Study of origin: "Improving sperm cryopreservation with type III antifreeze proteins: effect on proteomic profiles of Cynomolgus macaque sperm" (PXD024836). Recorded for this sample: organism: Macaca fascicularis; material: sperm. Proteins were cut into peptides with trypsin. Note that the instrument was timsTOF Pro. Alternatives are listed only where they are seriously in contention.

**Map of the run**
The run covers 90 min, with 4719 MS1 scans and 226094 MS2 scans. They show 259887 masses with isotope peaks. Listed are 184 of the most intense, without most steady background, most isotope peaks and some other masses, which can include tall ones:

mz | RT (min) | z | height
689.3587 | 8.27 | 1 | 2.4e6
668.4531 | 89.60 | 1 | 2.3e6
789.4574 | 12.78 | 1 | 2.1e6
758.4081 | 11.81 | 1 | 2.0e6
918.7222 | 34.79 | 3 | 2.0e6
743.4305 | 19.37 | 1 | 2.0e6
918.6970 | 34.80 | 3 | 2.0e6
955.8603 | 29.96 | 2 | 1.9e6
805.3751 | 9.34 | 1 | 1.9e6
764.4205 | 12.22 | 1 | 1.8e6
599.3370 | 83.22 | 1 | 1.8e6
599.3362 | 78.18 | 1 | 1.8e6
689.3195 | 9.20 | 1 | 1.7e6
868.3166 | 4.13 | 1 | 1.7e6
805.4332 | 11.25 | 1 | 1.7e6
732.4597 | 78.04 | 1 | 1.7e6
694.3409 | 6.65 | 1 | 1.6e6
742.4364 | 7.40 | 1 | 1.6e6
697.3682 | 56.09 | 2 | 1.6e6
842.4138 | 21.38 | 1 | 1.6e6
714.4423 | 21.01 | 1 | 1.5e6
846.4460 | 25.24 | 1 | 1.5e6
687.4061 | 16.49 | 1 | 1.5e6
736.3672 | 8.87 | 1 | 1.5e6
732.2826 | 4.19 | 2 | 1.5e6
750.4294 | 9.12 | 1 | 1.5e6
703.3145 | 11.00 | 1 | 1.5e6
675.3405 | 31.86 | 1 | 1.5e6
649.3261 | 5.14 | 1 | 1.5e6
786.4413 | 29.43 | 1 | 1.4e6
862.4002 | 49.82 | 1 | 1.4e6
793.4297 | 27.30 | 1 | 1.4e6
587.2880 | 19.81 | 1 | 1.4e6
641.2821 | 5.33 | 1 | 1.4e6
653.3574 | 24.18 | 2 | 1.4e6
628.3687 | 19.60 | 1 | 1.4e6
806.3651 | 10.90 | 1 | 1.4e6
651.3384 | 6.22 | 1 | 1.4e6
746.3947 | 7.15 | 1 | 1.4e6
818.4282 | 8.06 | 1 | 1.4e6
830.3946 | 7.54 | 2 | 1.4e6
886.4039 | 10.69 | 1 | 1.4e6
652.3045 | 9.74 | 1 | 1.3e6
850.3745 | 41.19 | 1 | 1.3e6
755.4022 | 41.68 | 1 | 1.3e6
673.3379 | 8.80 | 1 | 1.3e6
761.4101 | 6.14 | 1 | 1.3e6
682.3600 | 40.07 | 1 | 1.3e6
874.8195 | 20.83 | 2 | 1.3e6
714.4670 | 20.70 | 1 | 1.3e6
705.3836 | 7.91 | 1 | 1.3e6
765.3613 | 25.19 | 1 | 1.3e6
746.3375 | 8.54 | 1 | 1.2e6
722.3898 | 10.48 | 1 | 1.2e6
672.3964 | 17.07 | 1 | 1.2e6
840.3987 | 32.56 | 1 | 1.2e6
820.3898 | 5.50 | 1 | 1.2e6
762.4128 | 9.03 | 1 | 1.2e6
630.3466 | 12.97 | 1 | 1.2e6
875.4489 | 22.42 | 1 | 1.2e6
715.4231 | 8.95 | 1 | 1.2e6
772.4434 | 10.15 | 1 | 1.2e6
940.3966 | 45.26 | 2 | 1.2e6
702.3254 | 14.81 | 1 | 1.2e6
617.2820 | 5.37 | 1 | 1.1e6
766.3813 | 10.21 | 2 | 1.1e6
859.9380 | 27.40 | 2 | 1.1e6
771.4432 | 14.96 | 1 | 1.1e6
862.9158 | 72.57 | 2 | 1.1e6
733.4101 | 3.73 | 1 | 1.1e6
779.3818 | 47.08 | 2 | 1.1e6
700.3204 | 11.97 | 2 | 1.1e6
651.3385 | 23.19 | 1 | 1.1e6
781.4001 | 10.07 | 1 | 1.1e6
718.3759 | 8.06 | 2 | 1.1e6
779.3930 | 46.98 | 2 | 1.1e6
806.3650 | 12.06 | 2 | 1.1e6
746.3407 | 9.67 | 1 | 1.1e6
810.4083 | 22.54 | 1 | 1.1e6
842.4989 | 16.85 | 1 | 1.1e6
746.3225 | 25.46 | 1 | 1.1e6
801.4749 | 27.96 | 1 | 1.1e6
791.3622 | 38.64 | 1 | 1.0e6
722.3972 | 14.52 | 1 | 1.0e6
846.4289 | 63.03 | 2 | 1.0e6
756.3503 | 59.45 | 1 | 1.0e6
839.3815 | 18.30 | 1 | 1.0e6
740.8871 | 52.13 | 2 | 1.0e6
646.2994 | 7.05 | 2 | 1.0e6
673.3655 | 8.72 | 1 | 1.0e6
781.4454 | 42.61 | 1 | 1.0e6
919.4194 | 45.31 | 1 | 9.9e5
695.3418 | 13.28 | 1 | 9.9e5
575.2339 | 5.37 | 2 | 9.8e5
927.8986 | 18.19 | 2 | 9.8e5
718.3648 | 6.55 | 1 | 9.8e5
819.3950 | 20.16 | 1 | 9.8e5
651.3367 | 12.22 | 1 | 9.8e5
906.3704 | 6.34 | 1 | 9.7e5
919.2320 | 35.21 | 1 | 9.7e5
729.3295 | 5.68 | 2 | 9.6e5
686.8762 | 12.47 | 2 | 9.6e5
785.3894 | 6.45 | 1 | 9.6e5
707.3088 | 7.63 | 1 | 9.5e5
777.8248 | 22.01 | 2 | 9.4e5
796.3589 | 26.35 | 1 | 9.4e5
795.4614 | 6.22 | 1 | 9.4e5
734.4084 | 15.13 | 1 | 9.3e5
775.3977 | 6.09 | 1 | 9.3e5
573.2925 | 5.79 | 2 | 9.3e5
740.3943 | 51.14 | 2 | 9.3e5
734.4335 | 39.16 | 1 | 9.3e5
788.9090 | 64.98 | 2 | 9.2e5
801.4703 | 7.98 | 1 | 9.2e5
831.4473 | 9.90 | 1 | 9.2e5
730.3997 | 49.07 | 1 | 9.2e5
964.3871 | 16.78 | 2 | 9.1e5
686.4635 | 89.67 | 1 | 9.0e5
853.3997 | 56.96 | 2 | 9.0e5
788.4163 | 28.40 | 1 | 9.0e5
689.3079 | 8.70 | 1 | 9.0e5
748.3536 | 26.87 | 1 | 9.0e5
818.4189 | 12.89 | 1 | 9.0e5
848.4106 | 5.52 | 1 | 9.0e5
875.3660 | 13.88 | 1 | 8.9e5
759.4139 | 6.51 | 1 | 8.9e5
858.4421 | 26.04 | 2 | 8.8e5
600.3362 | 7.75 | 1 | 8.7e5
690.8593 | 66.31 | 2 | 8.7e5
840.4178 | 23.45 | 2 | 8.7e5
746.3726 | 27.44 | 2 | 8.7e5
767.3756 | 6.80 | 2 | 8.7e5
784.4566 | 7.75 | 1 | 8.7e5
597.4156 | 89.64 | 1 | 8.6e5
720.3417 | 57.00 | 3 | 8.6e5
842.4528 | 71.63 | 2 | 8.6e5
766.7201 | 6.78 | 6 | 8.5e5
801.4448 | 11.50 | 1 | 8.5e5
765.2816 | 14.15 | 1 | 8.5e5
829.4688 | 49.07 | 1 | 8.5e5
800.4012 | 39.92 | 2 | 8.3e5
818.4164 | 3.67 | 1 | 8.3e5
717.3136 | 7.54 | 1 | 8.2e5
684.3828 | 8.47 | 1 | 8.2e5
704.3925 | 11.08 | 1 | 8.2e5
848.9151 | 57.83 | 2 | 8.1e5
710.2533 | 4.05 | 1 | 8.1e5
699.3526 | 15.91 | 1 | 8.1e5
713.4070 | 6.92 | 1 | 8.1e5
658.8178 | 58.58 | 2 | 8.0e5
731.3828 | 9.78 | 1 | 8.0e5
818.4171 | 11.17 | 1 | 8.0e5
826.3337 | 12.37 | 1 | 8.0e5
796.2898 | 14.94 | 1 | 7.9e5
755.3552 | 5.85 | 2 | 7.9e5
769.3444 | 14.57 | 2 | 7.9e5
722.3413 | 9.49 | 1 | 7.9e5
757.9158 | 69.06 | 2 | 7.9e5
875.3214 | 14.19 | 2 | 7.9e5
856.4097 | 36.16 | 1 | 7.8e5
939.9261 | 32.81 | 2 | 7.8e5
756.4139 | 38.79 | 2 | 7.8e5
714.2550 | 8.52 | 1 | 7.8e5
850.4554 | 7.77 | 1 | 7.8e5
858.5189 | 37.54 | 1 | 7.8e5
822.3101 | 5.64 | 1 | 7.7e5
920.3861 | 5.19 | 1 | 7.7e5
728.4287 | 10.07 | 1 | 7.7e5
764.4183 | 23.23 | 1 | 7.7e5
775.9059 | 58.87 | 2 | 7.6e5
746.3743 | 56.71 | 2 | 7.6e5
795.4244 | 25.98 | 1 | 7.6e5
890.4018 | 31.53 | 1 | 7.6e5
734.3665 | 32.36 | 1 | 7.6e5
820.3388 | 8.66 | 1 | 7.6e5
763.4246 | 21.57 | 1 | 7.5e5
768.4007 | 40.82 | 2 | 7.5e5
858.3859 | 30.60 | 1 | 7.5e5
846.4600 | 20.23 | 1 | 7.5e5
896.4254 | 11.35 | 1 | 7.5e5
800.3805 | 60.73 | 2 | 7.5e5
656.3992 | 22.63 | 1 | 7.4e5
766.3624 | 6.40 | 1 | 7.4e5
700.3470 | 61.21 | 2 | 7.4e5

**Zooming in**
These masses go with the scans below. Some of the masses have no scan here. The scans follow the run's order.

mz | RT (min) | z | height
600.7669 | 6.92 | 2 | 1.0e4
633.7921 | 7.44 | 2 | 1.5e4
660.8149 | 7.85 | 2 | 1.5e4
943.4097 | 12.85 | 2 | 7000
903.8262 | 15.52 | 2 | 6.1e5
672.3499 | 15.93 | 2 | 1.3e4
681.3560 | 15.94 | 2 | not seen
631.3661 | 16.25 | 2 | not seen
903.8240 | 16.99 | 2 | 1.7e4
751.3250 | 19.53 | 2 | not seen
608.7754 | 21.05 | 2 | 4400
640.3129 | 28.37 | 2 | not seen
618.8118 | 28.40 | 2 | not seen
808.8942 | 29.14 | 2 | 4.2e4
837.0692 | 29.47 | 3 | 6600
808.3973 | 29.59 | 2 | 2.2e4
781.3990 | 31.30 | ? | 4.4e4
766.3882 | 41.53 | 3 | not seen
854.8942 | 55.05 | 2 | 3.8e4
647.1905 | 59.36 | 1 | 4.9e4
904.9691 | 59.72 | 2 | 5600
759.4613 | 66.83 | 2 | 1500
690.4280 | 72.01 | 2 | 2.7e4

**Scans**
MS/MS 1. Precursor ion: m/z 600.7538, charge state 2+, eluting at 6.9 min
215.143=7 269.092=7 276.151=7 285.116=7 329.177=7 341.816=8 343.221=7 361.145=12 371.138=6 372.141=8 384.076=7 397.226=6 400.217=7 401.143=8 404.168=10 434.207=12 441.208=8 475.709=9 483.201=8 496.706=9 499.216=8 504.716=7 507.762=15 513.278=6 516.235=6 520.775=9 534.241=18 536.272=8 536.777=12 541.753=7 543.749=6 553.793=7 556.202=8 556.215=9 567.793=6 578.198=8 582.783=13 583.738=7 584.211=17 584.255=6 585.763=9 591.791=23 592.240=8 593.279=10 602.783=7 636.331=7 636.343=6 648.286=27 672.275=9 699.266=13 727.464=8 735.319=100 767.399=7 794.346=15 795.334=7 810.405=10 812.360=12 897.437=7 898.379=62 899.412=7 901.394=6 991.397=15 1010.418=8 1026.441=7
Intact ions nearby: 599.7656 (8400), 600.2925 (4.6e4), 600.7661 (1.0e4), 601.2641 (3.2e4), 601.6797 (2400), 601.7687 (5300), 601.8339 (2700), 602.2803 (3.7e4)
Suggested sequence: SSQYSNTEER (near certain, 99%)
Ions assigned: y4 534.241; y5 648.286; y6 735.319; y7 898.379; y8 1026.441; y4-18 516.235; y8-18^2 504.716; b3-18 285.116; prec-17^2 592.240

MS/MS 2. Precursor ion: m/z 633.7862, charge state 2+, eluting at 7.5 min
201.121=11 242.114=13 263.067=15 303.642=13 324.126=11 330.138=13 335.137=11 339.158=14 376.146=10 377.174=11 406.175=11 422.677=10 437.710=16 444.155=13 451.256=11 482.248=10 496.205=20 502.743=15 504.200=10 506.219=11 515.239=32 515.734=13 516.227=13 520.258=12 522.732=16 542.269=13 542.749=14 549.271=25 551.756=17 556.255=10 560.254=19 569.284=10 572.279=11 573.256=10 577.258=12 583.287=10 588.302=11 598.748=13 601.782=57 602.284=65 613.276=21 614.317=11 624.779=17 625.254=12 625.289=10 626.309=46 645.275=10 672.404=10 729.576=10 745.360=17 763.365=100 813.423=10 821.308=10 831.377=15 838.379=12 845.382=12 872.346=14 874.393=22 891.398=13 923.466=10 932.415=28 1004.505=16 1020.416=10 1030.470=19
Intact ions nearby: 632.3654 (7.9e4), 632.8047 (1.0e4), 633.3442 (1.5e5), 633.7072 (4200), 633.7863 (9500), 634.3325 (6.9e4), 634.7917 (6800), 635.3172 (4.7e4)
Suggested sequence: M(ox)DLQHGSSFTK (near certain, 99%)
Ions assigned: y5 569.284; y6 626.309; y7 763.365; y9 1004.505; b2 263.067; b3 376.146; b8 872.346; y7-18 745.360; y8-17 874.393; y10-17^2 551.756; prec-18^2 624.779

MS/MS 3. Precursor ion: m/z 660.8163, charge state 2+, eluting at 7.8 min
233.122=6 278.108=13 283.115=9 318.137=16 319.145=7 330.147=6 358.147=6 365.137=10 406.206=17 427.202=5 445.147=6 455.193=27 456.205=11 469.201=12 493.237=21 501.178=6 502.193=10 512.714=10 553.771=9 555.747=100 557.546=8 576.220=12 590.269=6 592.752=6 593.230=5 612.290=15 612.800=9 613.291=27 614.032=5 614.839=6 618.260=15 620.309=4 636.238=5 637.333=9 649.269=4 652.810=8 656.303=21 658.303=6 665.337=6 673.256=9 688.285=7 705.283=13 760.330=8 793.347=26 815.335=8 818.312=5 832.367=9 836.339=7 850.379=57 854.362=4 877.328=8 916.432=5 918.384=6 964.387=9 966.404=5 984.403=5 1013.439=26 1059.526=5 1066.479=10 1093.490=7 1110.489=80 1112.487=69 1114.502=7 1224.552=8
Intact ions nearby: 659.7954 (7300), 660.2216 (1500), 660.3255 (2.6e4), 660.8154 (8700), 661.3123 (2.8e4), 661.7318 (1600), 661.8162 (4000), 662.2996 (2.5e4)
Suggested sequence: PLPYGHYSMQK (near certain, 99%)
Ions assigned: y3 406.206; y4 493.237; y5 656.303; y6 793.347; y7 850.379; y8 1013.439; y9 1110.489; y9^2 555.747; y10^2 612.290; b6 665.337; y7-18 832.367; a6 637.333; internal YGH 358.147; internal PYGHY 618.260

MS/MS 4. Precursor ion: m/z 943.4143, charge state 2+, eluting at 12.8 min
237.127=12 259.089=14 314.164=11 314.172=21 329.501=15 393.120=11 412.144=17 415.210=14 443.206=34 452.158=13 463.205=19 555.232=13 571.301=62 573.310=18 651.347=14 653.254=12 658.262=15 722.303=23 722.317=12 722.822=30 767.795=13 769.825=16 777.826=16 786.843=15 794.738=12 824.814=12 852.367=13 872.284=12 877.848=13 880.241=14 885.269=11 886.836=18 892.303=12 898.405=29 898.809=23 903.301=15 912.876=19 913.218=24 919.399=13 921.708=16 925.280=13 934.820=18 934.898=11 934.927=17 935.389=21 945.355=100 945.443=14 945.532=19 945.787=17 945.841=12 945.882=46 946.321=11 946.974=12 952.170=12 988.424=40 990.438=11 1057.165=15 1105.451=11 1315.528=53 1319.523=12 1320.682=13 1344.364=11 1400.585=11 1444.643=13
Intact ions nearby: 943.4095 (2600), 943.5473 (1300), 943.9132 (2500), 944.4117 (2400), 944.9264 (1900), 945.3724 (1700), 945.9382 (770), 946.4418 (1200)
Suggested sequence: ALEEKPDDAQYYC(cam)QR (very likely, 90%)
Ions assigned: y3 463.205; y7 988.424; y10 1315.528; y10^2 658.262; y11^2 722.317; y12^2 786.843; b3 314.172; b4 443.206; b5 571.301; b8 898.405; y12-18^2 777.826; b6-17 651.347; prec-17^2 934.898; internal YC(cam)Q 452.158

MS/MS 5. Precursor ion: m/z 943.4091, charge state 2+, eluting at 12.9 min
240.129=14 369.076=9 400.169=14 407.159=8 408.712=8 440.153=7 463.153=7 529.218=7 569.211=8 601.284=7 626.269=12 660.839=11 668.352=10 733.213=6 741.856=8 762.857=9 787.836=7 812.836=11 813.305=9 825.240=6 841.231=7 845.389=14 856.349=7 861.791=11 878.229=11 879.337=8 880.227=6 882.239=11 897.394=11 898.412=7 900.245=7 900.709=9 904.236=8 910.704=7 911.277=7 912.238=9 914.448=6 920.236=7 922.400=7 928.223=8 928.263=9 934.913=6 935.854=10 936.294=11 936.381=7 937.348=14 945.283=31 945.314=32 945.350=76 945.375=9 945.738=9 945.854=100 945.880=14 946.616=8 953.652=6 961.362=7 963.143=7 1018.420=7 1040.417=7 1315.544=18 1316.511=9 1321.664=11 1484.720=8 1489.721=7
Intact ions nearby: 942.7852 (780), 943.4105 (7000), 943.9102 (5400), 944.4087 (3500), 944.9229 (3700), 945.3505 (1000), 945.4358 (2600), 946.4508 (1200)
Suggested sequence: ALEEKPDDAQYYC(cam)QR (very likely, 90%)
Ions assigned: y4 626.269; y10 1315.544; b6 668.352; b8 898.412; prec-17^2 934.913

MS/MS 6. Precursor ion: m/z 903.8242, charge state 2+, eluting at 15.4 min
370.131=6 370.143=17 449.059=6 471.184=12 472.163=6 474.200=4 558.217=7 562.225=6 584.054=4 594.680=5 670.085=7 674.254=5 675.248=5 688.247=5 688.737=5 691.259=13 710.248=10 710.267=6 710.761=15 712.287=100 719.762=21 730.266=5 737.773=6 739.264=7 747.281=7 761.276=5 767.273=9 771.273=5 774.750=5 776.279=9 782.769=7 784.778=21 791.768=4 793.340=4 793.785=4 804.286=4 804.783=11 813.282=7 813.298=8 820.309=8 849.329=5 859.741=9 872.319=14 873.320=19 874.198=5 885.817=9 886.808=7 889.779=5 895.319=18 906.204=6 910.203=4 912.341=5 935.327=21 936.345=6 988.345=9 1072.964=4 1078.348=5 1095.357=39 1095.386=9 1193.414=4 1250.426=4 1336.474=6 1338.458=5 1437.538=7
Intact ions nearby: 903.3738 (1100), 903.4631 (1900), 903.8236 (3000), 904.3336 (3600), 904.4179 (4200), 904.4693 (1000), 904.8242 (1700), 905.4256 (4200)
Suggested sequence: GKDTC(cam)EEDC(cam)PGSTMGY (near certain, 99%)
Ions assigned: y3 370.143; y4 471.184; y5 558.217; y7 712.287; y8 872.319; b5 562.225; b6 691.259; b7 820.309; b8 935.327; b9 1095.357; b12 1336.474; b13 1437.538; b14^2 784.778; b15^2 813.298; b6-17 674.254; b9-17 1078.348; b13-18^2 710.267; b13-17^2 710.761; b14-17^2 776.279; b15-18^2 804.286; b15-17^2 804.783; prec-17^2 895.319; internal PGSTM 474.200

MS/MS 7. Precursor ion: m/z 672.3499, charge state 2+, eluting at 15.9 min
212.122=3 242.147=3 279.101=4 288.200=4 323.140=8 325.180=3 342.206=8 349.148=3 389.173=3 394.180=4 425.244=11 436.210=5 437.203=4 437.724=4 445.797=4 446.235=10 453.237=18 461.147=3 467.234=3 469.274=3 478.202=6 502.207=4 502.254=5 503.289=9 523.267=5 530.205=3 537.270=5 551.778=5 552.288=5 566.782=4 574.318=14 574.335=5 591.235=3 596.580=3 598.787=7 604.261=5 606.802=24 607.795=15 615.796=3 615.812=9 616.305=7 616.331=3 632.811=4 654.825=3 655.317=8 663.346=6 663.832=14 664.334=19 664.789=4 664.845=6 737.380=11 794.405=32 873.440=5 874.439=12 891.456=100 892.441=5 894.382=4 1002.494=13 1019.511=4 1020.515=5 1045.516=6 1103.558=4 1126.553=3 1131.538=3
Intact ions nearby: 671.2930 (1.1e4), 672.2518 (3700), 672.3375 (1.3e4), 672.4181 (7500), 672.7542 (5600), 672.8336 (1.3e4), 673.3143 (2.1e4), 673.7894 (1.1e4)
Suggested sequence: IQT(-h2o)QPGYANTLR (very likely, 90%)
Ions assigned: y2 288.200; y4 503.289; y5 574.318; y6 737.380; y7 794.405; y8 891.456; y8^2 446.235; y9 1019.511; y10^2 551.778; y11^2 615.812; b2 242.147; b3 325.180; b4 453.237; y8-18 873.440; y8-17 874.439; y8-17^2 437.724; y9-17 1002.494; y11-18^2 606.802; b4-17 436.210; a4 425.244; prec-18^2 663.346; prec-17^2 663.832; internal YAN 349.148; internal PGYANT 604.261; prec-17^2 iso1 664.334

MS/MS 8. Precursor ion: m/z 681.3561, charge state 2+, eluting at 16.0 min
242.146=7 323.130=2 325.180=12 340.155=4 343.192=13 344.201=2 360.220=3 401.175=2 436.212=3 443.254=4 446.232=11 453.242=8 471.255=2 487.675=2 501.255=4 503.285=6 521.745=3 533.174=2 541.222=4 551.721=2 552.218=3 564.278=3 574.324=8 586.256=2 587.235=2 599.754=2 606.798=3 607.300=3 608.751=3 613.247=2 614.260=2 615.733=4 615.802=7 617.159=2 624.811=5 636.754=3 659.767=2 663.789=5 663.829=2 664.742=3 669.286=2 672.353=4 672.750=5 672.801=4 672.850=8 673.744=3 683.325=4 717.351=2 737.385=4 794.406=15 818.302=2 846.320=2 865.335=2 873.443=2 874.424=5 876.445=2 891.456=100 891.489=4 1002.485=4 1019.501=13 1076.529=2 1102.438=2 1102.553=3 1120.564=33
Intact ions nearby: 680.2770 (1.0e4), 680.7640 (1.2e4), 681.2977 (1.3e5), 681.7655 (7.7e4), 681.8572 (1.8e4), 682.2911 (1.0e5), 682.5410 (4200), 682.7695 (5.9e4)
Compared with scan 7, this peptide measures about 18.01 Da heavier. The peaks in common include scan 7's b2, y4, y5, y6, y7, y8 and y8^2. Moved by the same mass, divided by the ion's charge: scan 7's b3 to 343.192, y11^2 to 624.811.
Suggested sequence: IQTQPGYANTLR (near certain, 99%)
Ions assigned: y4 503.285; y5 574.324; y6 737.385; y7 794.406; y8 891.456; y8^2 446.232; y10 1120.564; y11^2 624.811; b2 242.146; b3 343.192; y8-18 873.443; y8-17 874.424; y9-17 1002.485; y9-18^2 501.255; y10-18 1102.553; y11-18^2 615.802; b3-18 325.180; b4-18 453.242; prec-18^2 672.353

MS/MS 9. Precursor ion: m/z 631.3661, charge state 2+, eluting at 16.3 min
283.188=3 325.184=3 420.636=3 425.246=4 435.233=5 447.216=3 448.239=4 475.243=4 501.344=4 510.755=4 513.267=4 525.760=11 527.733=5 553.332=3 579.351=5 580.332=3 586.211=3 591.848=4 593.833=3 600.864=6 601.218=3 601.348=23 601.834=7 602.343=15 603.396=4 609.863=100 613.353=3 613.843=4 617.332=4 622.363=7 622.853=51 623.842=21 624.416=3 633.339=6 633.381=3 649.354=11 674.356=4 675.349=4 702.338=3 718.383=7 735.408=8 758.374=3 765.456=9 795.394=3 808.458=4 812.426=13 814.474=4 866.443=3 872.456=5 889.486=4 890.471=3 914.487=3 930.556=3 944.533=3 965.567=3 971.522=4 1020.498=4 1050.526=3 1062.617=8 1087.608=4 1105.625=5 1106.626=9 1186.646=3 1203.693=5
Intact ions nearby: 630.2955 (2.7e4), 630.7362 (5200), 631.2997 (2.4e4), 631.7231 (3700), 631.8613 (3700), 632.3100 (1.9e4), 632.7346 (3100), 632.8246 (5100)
Suggested sequence: RPSLYTK(carb)VVR (likely, 75%)
Ions assigned: y6 808.458; y9 1105.625; b5 617.332; b6 718.383; b7 889.486; b9 1087.608; b7-17 872.456; b8-17 971.522; prec-18^2 622.363; prec-17^2 622.853

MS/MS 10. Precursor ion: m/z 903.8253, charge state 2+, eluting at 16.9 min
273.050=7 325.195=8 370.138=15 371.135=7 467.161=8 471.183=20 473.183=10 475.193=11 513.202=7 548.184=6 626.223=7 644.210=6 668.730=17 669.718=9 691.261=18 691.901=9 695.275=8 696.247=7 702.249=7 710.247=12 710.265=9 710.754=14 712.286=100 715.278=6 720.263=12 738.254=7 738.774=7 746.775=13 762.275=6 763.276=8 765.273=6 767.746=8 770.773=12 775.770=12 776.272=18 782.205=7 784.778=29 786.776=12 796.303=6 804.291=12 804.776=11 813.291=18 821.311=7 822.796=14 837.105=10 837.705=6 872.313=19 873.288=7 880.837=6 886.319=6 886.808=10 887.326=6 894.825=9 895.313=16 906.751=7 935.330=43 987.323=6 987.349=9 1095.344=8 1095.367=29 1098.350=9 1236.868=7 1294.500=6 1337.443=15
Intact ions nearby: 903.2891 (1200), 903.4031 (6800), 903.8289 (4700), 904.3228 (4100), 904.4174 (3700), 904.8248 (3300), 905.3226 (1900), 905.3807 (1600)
Same precursor as scan 6, but 2 min later. Shared peaks include that scan's b8, b9, b14^2, b15^2, y3, y4, y7 and y8.
Suggested sequence: GKDTC(cam)EEDC(cam)PGSTMGY (near certain, 99%)
Ions assigned: y3 370.138; y4 471.183; y7 712.286; y8 872.313; y9 987.349; b6 691.261; b8 935.330; b9 1095.367; b9^2 548.184; b12^2 668.730; b14^2 784.778; b15^2 813.291; b13-18^2 710.265; b13-17^2 710.754; b14-18^2 775.770; b14-17^2 776.272; b15-18^2 804.291; b15-17^2 804.776; prec-18^2 894.825; prec-17^2 895.313

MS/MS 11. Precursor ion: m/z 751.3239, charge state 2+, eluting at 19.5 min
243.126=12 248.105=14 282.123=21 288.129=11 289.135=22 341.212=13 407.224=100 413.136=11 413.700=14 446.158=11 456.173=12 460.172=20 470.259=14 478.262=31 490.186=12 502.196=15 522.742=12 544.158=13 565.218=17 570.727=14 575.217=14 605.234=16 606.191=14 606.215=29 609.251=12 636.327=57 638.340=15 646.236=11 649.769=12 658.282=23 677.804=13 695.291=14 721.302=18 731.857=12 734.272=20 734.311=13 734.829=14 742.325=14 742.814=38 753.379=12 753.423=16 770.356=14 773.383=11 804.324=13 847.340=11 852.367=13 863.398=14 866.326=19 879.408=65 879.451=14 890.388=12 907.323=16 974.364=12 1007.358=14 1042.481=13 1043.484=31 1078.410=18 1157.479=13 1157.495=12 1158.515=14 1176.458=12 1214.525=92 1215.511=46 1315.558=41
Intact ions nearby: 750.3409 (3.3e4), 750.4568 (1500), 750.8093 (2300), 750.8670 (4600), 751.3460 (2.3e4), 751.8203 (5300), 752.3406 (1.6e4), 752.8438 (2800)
Suggested sequence: WTGDYQDGTAPYK (near certain, 99%)
Ions assigned: y3 407.224; y4 478.262; y6 636.327; y8 879.408; y9 1042.481; y10 1157.495; y11 1214.525; y12 1315.558; y12^2 658.282; b2 288.129; b4 460.172; b7 866.326; y12-17^2 649.769; b5-18 605.234; b6-17 734.272; b9-17 1007.358; b10-17 1078.410; prec-18^2 742.325; prec-17^2 742.814

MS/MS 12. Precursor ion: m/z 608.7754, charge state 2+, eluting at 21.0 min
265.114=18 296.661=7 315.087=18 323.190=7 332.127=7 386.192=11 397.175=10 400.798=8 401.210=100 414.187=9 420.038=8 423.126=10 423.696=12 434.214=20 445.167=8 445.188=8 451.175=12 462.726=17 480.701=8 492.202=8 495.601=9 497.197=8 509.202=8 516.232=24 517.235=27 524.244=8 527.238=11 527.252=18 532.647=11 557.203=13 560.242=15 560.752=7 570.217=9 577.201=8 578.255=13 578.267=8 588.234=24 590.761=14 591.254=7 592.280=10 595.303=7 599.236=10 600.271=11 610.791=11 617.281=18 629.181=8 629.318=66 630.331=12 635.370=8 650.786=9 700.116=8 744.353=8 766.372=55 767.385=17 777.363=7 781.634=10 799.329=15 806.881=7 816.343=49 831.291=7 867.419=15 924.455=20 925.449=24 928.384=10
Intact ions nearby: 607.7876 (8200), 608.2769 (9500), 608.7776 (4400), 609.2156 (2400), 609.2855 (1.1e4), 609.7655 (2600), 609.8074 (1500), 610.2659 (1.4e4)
Suggested sequence: YEGTHLDPER (near certain, 99%)
Ions assigned: y3 401.210; y4 516.232; y5 629.318; y6 766.372; y7 867.419; y7^2 434.214; y8 924.455; y8^2 462.726; y9^2 527.252; b4 451.175; b5 588.234; b7 816.343; b3-18 332.127; b5-18 570.217; a2 265.114; a5 560.242; prec-17^2 600.271

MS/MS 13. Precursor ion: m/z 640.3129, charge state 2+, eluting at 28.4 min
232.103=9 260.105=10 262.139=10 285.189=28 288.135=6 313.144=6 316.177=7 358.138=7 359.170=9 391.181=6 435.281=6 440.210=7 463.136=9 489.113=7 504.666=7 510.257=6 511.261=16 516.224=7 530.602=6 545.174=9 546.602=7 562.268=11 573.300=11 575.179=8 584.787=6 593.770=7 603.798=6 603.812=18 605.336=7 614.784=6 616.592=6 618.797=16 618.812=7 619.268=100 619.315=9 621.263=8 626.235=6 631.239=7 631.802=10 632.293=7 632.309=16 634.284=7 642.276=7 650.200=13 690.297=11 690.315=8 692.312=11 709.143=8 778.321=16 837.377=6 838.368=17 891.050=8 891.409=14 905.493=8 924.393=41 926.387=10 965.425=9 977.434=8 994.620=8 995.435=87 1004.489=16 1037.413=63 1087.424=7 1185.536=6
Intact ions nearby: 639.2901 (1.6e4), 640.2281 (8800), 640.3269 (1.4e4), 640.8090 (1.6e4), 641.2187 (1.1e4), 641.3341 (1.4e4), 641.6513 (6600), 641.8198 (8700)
Suggested sequence: LK(carb)ASFAPMEDK (very likely, 85%)
Ions assigned: y2 262.139; y3 391.181; y5 619.268; y6 690.315; y7 837.377; y9 995.435; b2 285.189; y9-18 977.434; b5-17 573.300; prec-17^2 631.802; internal PME 358.138

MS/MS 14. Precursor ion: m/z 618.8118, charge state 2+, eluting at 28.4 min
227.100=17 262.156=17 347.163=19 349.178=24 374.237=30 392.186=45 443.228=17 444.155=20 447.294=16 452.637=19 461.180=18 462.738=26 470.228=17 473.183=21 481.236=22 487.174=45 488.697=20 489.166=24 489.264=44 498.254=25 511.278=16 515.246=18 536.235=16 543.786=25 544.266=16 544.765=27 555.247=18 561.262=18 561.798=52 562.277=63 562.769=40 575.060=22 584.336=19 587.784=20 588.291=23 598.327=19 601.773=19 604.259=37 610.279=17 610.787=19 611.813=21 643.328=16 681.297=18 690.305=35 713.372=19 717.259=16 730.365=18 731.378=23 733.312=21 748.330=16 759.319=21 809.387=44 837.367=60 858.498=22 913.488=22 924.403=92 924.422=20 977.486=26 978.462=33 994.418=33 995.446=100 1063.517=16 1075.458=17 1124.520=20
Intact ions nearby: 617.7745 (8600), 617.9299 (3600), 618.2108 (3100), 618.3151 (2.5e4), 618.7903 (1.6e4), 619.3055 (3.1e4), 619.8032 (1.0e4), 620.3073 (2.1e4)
Relative to scan 13, the neutral mass is about 43.00 Da lighter. The peaks in common include that scan's y6, y7 and y9.
Suggested sequence: LKASFAPMEDK (near certain, 99%)
Ions assigned: y6 690.305; y7 837.367; y8 924.422; y9 995.446; y10^2 562.277

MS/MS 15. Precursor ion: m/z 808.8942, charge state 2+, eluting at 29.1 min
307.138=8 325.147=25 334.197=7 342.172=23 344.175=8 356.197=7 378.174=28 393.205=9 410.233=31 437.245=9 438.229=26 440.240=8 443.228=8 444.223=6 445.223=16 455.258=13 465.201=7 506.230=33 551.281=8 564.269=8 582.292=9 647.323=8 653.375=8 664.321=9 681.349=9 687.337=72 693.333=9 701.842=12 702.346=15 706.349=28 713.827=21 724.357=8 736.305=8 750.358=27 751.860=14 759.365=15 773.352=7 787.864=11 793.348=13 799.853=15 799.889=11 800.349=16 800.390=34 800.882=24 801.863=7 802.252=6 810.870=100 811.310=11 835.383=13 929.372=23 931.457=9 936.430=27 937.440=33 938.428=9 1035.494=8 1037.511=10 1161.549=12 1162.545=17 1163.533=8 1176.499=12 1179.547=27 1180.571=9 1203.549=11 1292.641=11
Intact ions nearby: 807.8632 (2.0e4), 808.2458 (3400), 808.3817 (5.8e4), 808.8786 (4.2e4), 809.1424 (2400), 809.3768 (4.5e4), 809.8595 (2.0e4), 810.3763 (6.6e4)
Suggested sequence: VN(-nh3)QIGSVTESLQAC(cam)K (long shot, 35%); VNQ(-nh3)IGSVTESLQAC(cam)K (long shot, 30%); VNQ(-nh3)IGSVTESIQAC(cam)K (long shot, 5%)
Ions assigned (top candidate): y2 307.138; y3 378.174; y4 506.230; y6 706.349; y7 835.383; y8 936.430; y9 1035.494; y11 1179.547; y12 1292.641; y14^2 759.365; b3 325.147; b4 438.229; b6 582.292; b7 681.349; y11-18 1161.549; y11-17 1162.545; y13-18^2 701.842; y13-17^2 702.346; y14-18^2 750.358; b6-18 564.269; b7-17 664.321; a4 410.233; prec-18^2 799.889; prec-17^2 800.390

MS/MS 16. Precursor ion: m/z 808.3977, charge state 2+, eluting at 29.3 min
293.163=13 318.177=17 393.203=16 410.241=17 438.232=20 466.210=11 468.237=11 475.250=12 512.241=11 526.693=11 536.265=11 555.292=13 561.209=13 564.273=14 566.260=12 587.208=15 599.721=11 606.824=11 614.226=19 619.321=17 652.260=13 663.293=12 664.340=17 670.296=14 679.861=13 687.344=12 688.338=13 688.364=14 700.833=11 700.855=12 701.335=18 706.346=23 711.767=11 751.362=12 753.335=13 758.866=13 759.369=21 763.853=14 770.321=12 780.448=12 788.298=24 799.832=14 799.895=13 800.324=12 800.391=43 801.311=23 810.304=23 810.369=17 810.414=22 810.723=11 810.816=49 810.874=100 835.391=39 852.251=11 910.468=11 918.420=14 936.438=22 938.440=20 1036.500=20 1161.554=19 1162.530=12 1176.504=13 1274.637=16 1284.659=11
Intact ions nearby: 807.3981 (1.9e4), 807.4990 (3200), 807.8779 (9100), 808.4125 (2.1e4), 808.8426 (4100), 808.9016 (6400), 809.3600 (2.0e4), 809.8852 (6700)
Suggested sequence: VNQIGS(-h2o)VTESLQAC(cam)K (likely, 65%); VNQIGSVT(-h2o)ESLQAC(cam)K (long shot, 15%)
The doubt is over which residue is modified.
Ions assigned (top candidate): y5 619.321; y6 706.346; y7 835.391; y8 936.438; y11 1161.554; y12 1274.637; y14^2 758.866; b9 910.468; y6-18 688.338; y8-18 918.420; b4-17 438.232; b6-17 564.273; prec-17^2 799.895; y14^2 iso1 759.369

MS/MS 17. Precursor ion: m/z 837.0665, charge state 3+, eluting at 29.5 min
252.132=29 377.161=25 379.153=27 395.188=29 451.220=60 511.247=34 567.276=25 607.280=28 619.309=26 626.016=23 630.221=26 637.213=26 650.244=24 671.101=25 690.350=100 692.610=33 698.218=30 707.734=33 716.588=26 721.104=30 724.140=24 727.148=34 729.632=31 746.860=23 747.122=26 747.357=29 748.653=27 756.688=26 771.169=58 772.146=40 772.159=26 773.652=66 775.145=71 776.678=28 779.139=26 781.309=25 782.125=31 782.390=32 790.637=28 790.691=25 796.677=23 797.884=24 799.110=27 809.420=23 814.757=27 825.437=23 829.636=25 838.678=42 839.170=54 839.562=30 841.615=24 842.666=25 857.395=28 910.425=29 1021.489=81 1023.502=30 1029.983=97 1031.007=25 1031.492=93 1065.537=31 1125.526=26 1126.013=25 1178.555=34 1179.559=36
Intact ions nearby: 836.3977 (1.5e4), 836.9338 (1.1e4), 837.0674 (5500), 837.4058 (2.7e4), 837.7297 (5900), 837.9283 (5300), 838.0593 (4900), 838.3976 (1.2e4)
Suggested sequence: GPPAGAPAAPETPTC(cam)LPDTTPHPTR (very likely, 90%)
Ions assigned: y7 809.420; y9 1021.489; y9^2 511.247; y13^2 746.860; y16^2 910.425; y19^2 1029.983; y20^2 1065.537; b3 252.132; b6 451.220; b8 619.309; b9 690.350; y13^2 iso1 747.357

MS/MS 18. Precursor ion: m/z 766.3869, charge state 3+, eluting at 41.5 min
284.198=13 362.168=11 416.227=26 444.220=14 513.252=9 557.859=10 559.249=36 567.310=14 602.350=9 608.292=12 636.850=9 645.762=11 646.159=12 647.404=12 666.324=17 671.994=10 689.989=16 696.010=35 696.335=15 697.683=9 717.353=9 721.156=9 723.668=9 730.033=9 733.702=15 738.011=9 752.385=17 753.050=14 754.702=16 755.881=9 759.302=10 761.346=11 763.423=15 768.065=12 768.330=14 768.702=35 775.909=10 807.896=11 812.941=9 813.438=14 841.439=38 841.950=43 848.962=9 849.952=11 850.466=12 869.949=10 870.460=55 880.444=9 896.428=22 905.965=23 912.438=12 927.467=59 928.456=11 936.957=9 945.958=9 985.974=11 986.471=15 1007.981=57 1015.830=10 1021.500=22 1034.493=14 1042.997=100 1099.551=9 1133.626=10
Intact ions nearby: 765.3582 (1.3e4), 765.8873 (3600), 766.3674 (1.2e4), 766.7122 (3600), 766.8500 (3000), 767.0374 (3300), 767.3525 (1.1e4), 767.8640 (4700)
Suggested sequence: VIAC(cam)DGGGGALGHPK(carb)VYINLDK (long shot, 30%)
Ions assigned: y5 602.350; y15^2 812.941; y16^2 841.439; y17^2 869.949; y18^2 927.467; y19^3 671.994; y20^2 1042.997; y21^2 1099.551; b3 284.198; b4 444.220; b5 559.249; b15^2 717.353; y14-17^2 775.909; y20-17^2 1034.493; b18-17^2 896.428; a4 416.227; y15^2 iso1 813.438

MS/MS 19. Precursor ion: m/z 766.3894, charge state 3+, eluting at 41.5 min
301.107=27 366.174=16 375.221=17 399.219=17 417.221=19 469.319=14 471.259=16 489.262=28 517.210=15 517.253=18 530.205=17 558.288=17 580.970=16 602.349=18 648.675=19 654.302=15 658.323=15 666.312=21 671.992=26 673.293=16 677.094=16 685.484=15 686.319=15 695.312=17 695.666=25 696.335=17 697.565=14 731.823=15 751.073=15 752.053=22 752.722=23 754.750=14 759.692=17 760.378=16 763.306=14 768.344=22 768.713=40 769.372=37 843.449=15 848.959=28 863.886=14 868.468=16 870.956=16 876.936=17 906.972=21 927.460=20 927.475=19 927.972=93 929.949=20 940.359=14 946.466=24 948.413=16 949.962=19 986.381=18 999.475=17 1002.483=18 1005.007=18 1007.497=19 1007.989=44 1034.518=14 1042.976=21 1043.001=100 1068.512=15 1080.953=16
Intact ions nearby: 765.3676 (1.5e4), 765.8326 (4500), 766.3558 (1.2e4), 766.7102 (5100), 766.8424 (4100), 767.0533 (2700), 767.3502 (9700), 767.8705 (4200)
Suggested sequence: VIAC(cam)DGGGGALGHPK(carb)VYINLDK (long shot, 35%)
Ions assigned: y3 375.221; y4 489.262; y5 602.349; y18^2 927.475; y19^2 1007.497; y19^3 671.992; y20^2 1043.001; b7 673.293; y4-18 471.259; prec-18^3 760.378

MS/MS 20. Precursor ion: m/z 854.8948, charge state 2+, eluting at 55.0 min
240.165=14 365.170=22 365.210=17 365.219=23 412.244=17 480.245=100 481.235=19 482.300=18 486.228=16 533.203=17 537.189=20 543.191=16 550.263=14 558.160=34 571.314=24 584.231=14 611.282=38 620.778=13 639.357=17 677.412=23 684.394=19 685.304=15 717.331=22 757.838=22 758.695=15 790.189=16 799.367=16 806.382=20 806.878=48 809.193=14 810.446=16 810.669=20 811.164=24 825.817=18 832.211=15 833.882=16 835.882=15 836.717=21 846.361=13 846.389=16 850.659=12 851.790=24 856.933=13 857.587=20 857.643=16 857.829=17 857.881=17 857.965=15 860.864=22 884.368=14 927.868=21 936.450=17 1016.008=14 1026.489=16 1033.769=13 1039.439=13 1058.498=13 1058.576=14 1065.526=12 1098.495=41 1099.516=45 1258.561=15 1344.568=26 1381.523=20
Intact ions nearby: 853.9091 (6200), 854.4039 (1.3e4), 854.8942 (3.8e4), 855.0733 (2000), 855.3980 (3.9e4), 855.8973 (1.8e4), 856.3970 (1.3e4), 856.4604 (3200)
Suggested sequence: PPGLDMPFSNTTEFR (likely, 65%)
Ions assigned: y9 1098.495; y11 1344.568; y13^2 757.838; y14^2 806.382; b4 365.219; b5 480.245; b6 611.282; b12 1258.561; b10-17 1039.439; prec-17^2 846.389

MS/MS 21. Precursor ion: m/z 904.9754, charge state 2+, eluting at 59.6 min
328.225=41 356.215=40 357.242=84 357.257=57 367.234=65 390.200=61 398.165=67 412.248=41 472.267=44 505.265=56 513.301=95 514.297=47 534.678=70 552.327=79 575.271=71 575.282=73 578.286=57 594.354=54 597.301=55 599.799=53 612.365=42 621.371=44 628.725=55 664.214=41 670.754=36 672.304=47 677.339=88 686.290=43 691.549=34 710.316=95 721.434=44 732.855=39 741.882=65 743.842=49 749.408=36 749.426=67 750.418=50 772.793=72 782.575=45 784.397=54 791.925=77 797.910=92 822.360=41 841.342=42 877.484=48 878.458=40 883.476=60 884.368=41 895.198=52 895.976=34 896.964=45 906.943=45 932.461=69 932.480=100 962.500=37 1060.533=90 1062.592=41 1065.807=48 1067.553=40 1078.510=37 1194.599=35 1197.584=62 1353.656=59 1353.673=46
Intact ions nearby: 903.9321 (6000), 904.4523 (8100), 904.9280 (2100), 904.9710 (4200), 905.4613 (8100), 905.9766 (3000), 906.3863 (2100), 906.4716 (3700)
Suggested sequence: TLLQGVHQGAGFQDIPK (near certain, 99%)
Ions assigned: y3 357.242; y4 472.267; y9 932.480; y10 1060.533; y11 1197.584; y13 1353.673; y13^2 677.339; y15^2 797.910; b3 328.225; b5 513.301; b6 612.365; b7 749.426; b8 877.484; y14-17^2 732.855; b6-18 594.354; prec-18^2 895.976

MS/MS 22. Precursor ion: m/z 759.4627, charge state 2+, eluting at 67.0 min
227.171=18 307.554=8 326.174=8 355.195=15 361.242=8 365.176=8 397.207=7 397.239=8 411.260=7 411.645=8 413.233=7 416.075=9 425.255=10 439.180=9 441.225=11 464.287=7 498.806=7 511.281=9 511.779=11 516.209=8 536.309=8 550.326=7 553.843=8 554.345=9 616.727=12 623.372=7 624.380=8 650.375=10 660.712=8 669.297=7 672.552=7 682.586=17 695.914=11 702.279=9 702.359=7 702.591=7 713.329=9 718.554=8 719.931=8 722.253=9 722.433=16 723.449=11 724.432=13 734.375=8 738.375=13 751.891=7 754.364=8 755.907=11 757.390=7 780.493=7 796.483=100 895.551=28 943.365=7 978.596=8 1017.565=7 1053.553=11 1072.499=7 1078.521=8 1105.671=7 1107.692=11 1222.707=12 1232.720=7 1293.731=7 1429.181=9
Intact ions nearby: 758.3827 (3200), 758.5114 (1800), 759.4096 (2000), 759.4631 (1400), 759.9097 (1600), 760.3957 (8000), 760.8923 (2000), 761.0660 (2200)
Suggested sequence: LLADPLVPPQLTIK (likely, 80%)
Ions assigned: y3 361.242; y7 796.483; y8 895.551; y10 1105.671; b2 227.171; b4 413.233; b6 623.372; b7 722.433

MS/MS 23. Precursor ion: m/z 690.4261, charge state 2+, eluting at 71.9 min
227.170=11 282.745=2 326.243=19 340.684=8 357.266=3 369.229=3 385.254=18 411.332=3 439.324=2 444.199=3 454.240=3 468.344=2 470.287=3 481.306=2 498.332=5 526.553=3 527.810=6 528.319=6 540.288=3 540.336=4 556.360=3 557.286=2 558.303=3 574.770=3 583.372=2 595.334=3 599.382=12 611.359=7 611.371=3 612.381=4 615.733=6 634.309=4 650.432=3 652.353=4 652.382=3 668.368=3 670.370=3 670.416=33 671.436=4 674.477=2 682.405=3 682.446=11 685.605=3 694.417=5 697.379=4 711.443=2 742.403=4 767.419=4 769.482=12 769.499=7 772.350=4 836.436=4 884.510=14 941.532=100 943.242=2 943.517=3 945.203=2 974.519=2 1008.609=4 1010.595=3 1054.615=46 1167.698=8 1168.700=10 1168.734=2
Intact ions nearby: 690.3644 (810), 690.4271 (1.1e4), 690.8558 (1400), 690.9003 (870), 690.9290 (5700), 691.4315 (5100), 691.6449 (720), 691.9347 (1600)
Suggested sequence: VLLLGDVATLPLR (near certain, 99%)
Ions assigned: y3 385.254; y4 498.332; y5 599.382; y6 670.416; y7 769.482; y8 884.510; y9 941.532; y10 1054.615; y10^2 527.810; y11 1167.698; b3 326.243; b4 439.324; b6 611.371; y4-17 481.306; a4 411.332; a6 583.372; y11 iso1 1168.700

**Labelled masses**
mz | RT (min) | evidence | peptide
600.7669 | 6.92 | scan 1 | SSQYSNTEER
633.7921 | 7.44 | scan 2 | M(ox)DLQHGSSFTK
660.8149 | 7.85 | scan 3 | PLPYGHYSMQK
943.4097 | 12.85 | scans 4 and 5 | ALEEKPDDAQYYC(cam)QR
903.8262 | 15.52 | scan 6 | GKDTC(cam)EEDC(cam)PGSTMGY
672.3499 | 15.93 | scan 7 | IQT(-h2o)QPGYANTLR
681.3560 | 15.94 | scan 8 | IQTQPGYANTLR
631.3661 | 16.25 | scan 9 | RPSLYTK(carb)VVR (uncertain)
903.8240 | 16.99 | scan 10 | GKDTC(cam)EEDC(cam)PGSTMGY
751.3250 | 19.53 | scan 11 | WTGDYQDGTAPYK
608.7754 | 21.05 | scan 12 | YEGTHLDPER
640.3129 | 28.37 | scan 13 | LK(carb)ASFAPMEDK
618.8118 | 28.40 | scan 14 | LKASFAPMEDK
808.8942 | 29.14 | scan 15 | VN(-nh3)QIGSVTESLQAC(cam)K (only a guess)
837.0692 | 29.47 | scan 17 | GPPAGAPAAPETPTC(cam)LPDTTPHPTR
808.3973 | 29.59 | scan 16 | VNQIGS(-h2o)VTESLQAC(cam)K (uncertain)
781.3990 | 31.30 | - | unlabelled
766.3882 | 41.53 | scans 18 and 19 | VIAC(cam)DGGGGALGHPK(carb)VYINLDK (only a guess)
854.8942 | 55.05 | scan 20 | PPGLDMPFSNTTEFR (uncertain)
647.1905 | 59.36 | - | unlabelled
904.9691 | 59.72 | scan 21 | TLLQGVHQGAGFQDIPK
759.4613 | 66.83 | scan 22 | LLADPLVPPQLTIK (uncertain)
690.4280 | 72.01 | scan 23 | VLLLGDVATLPLR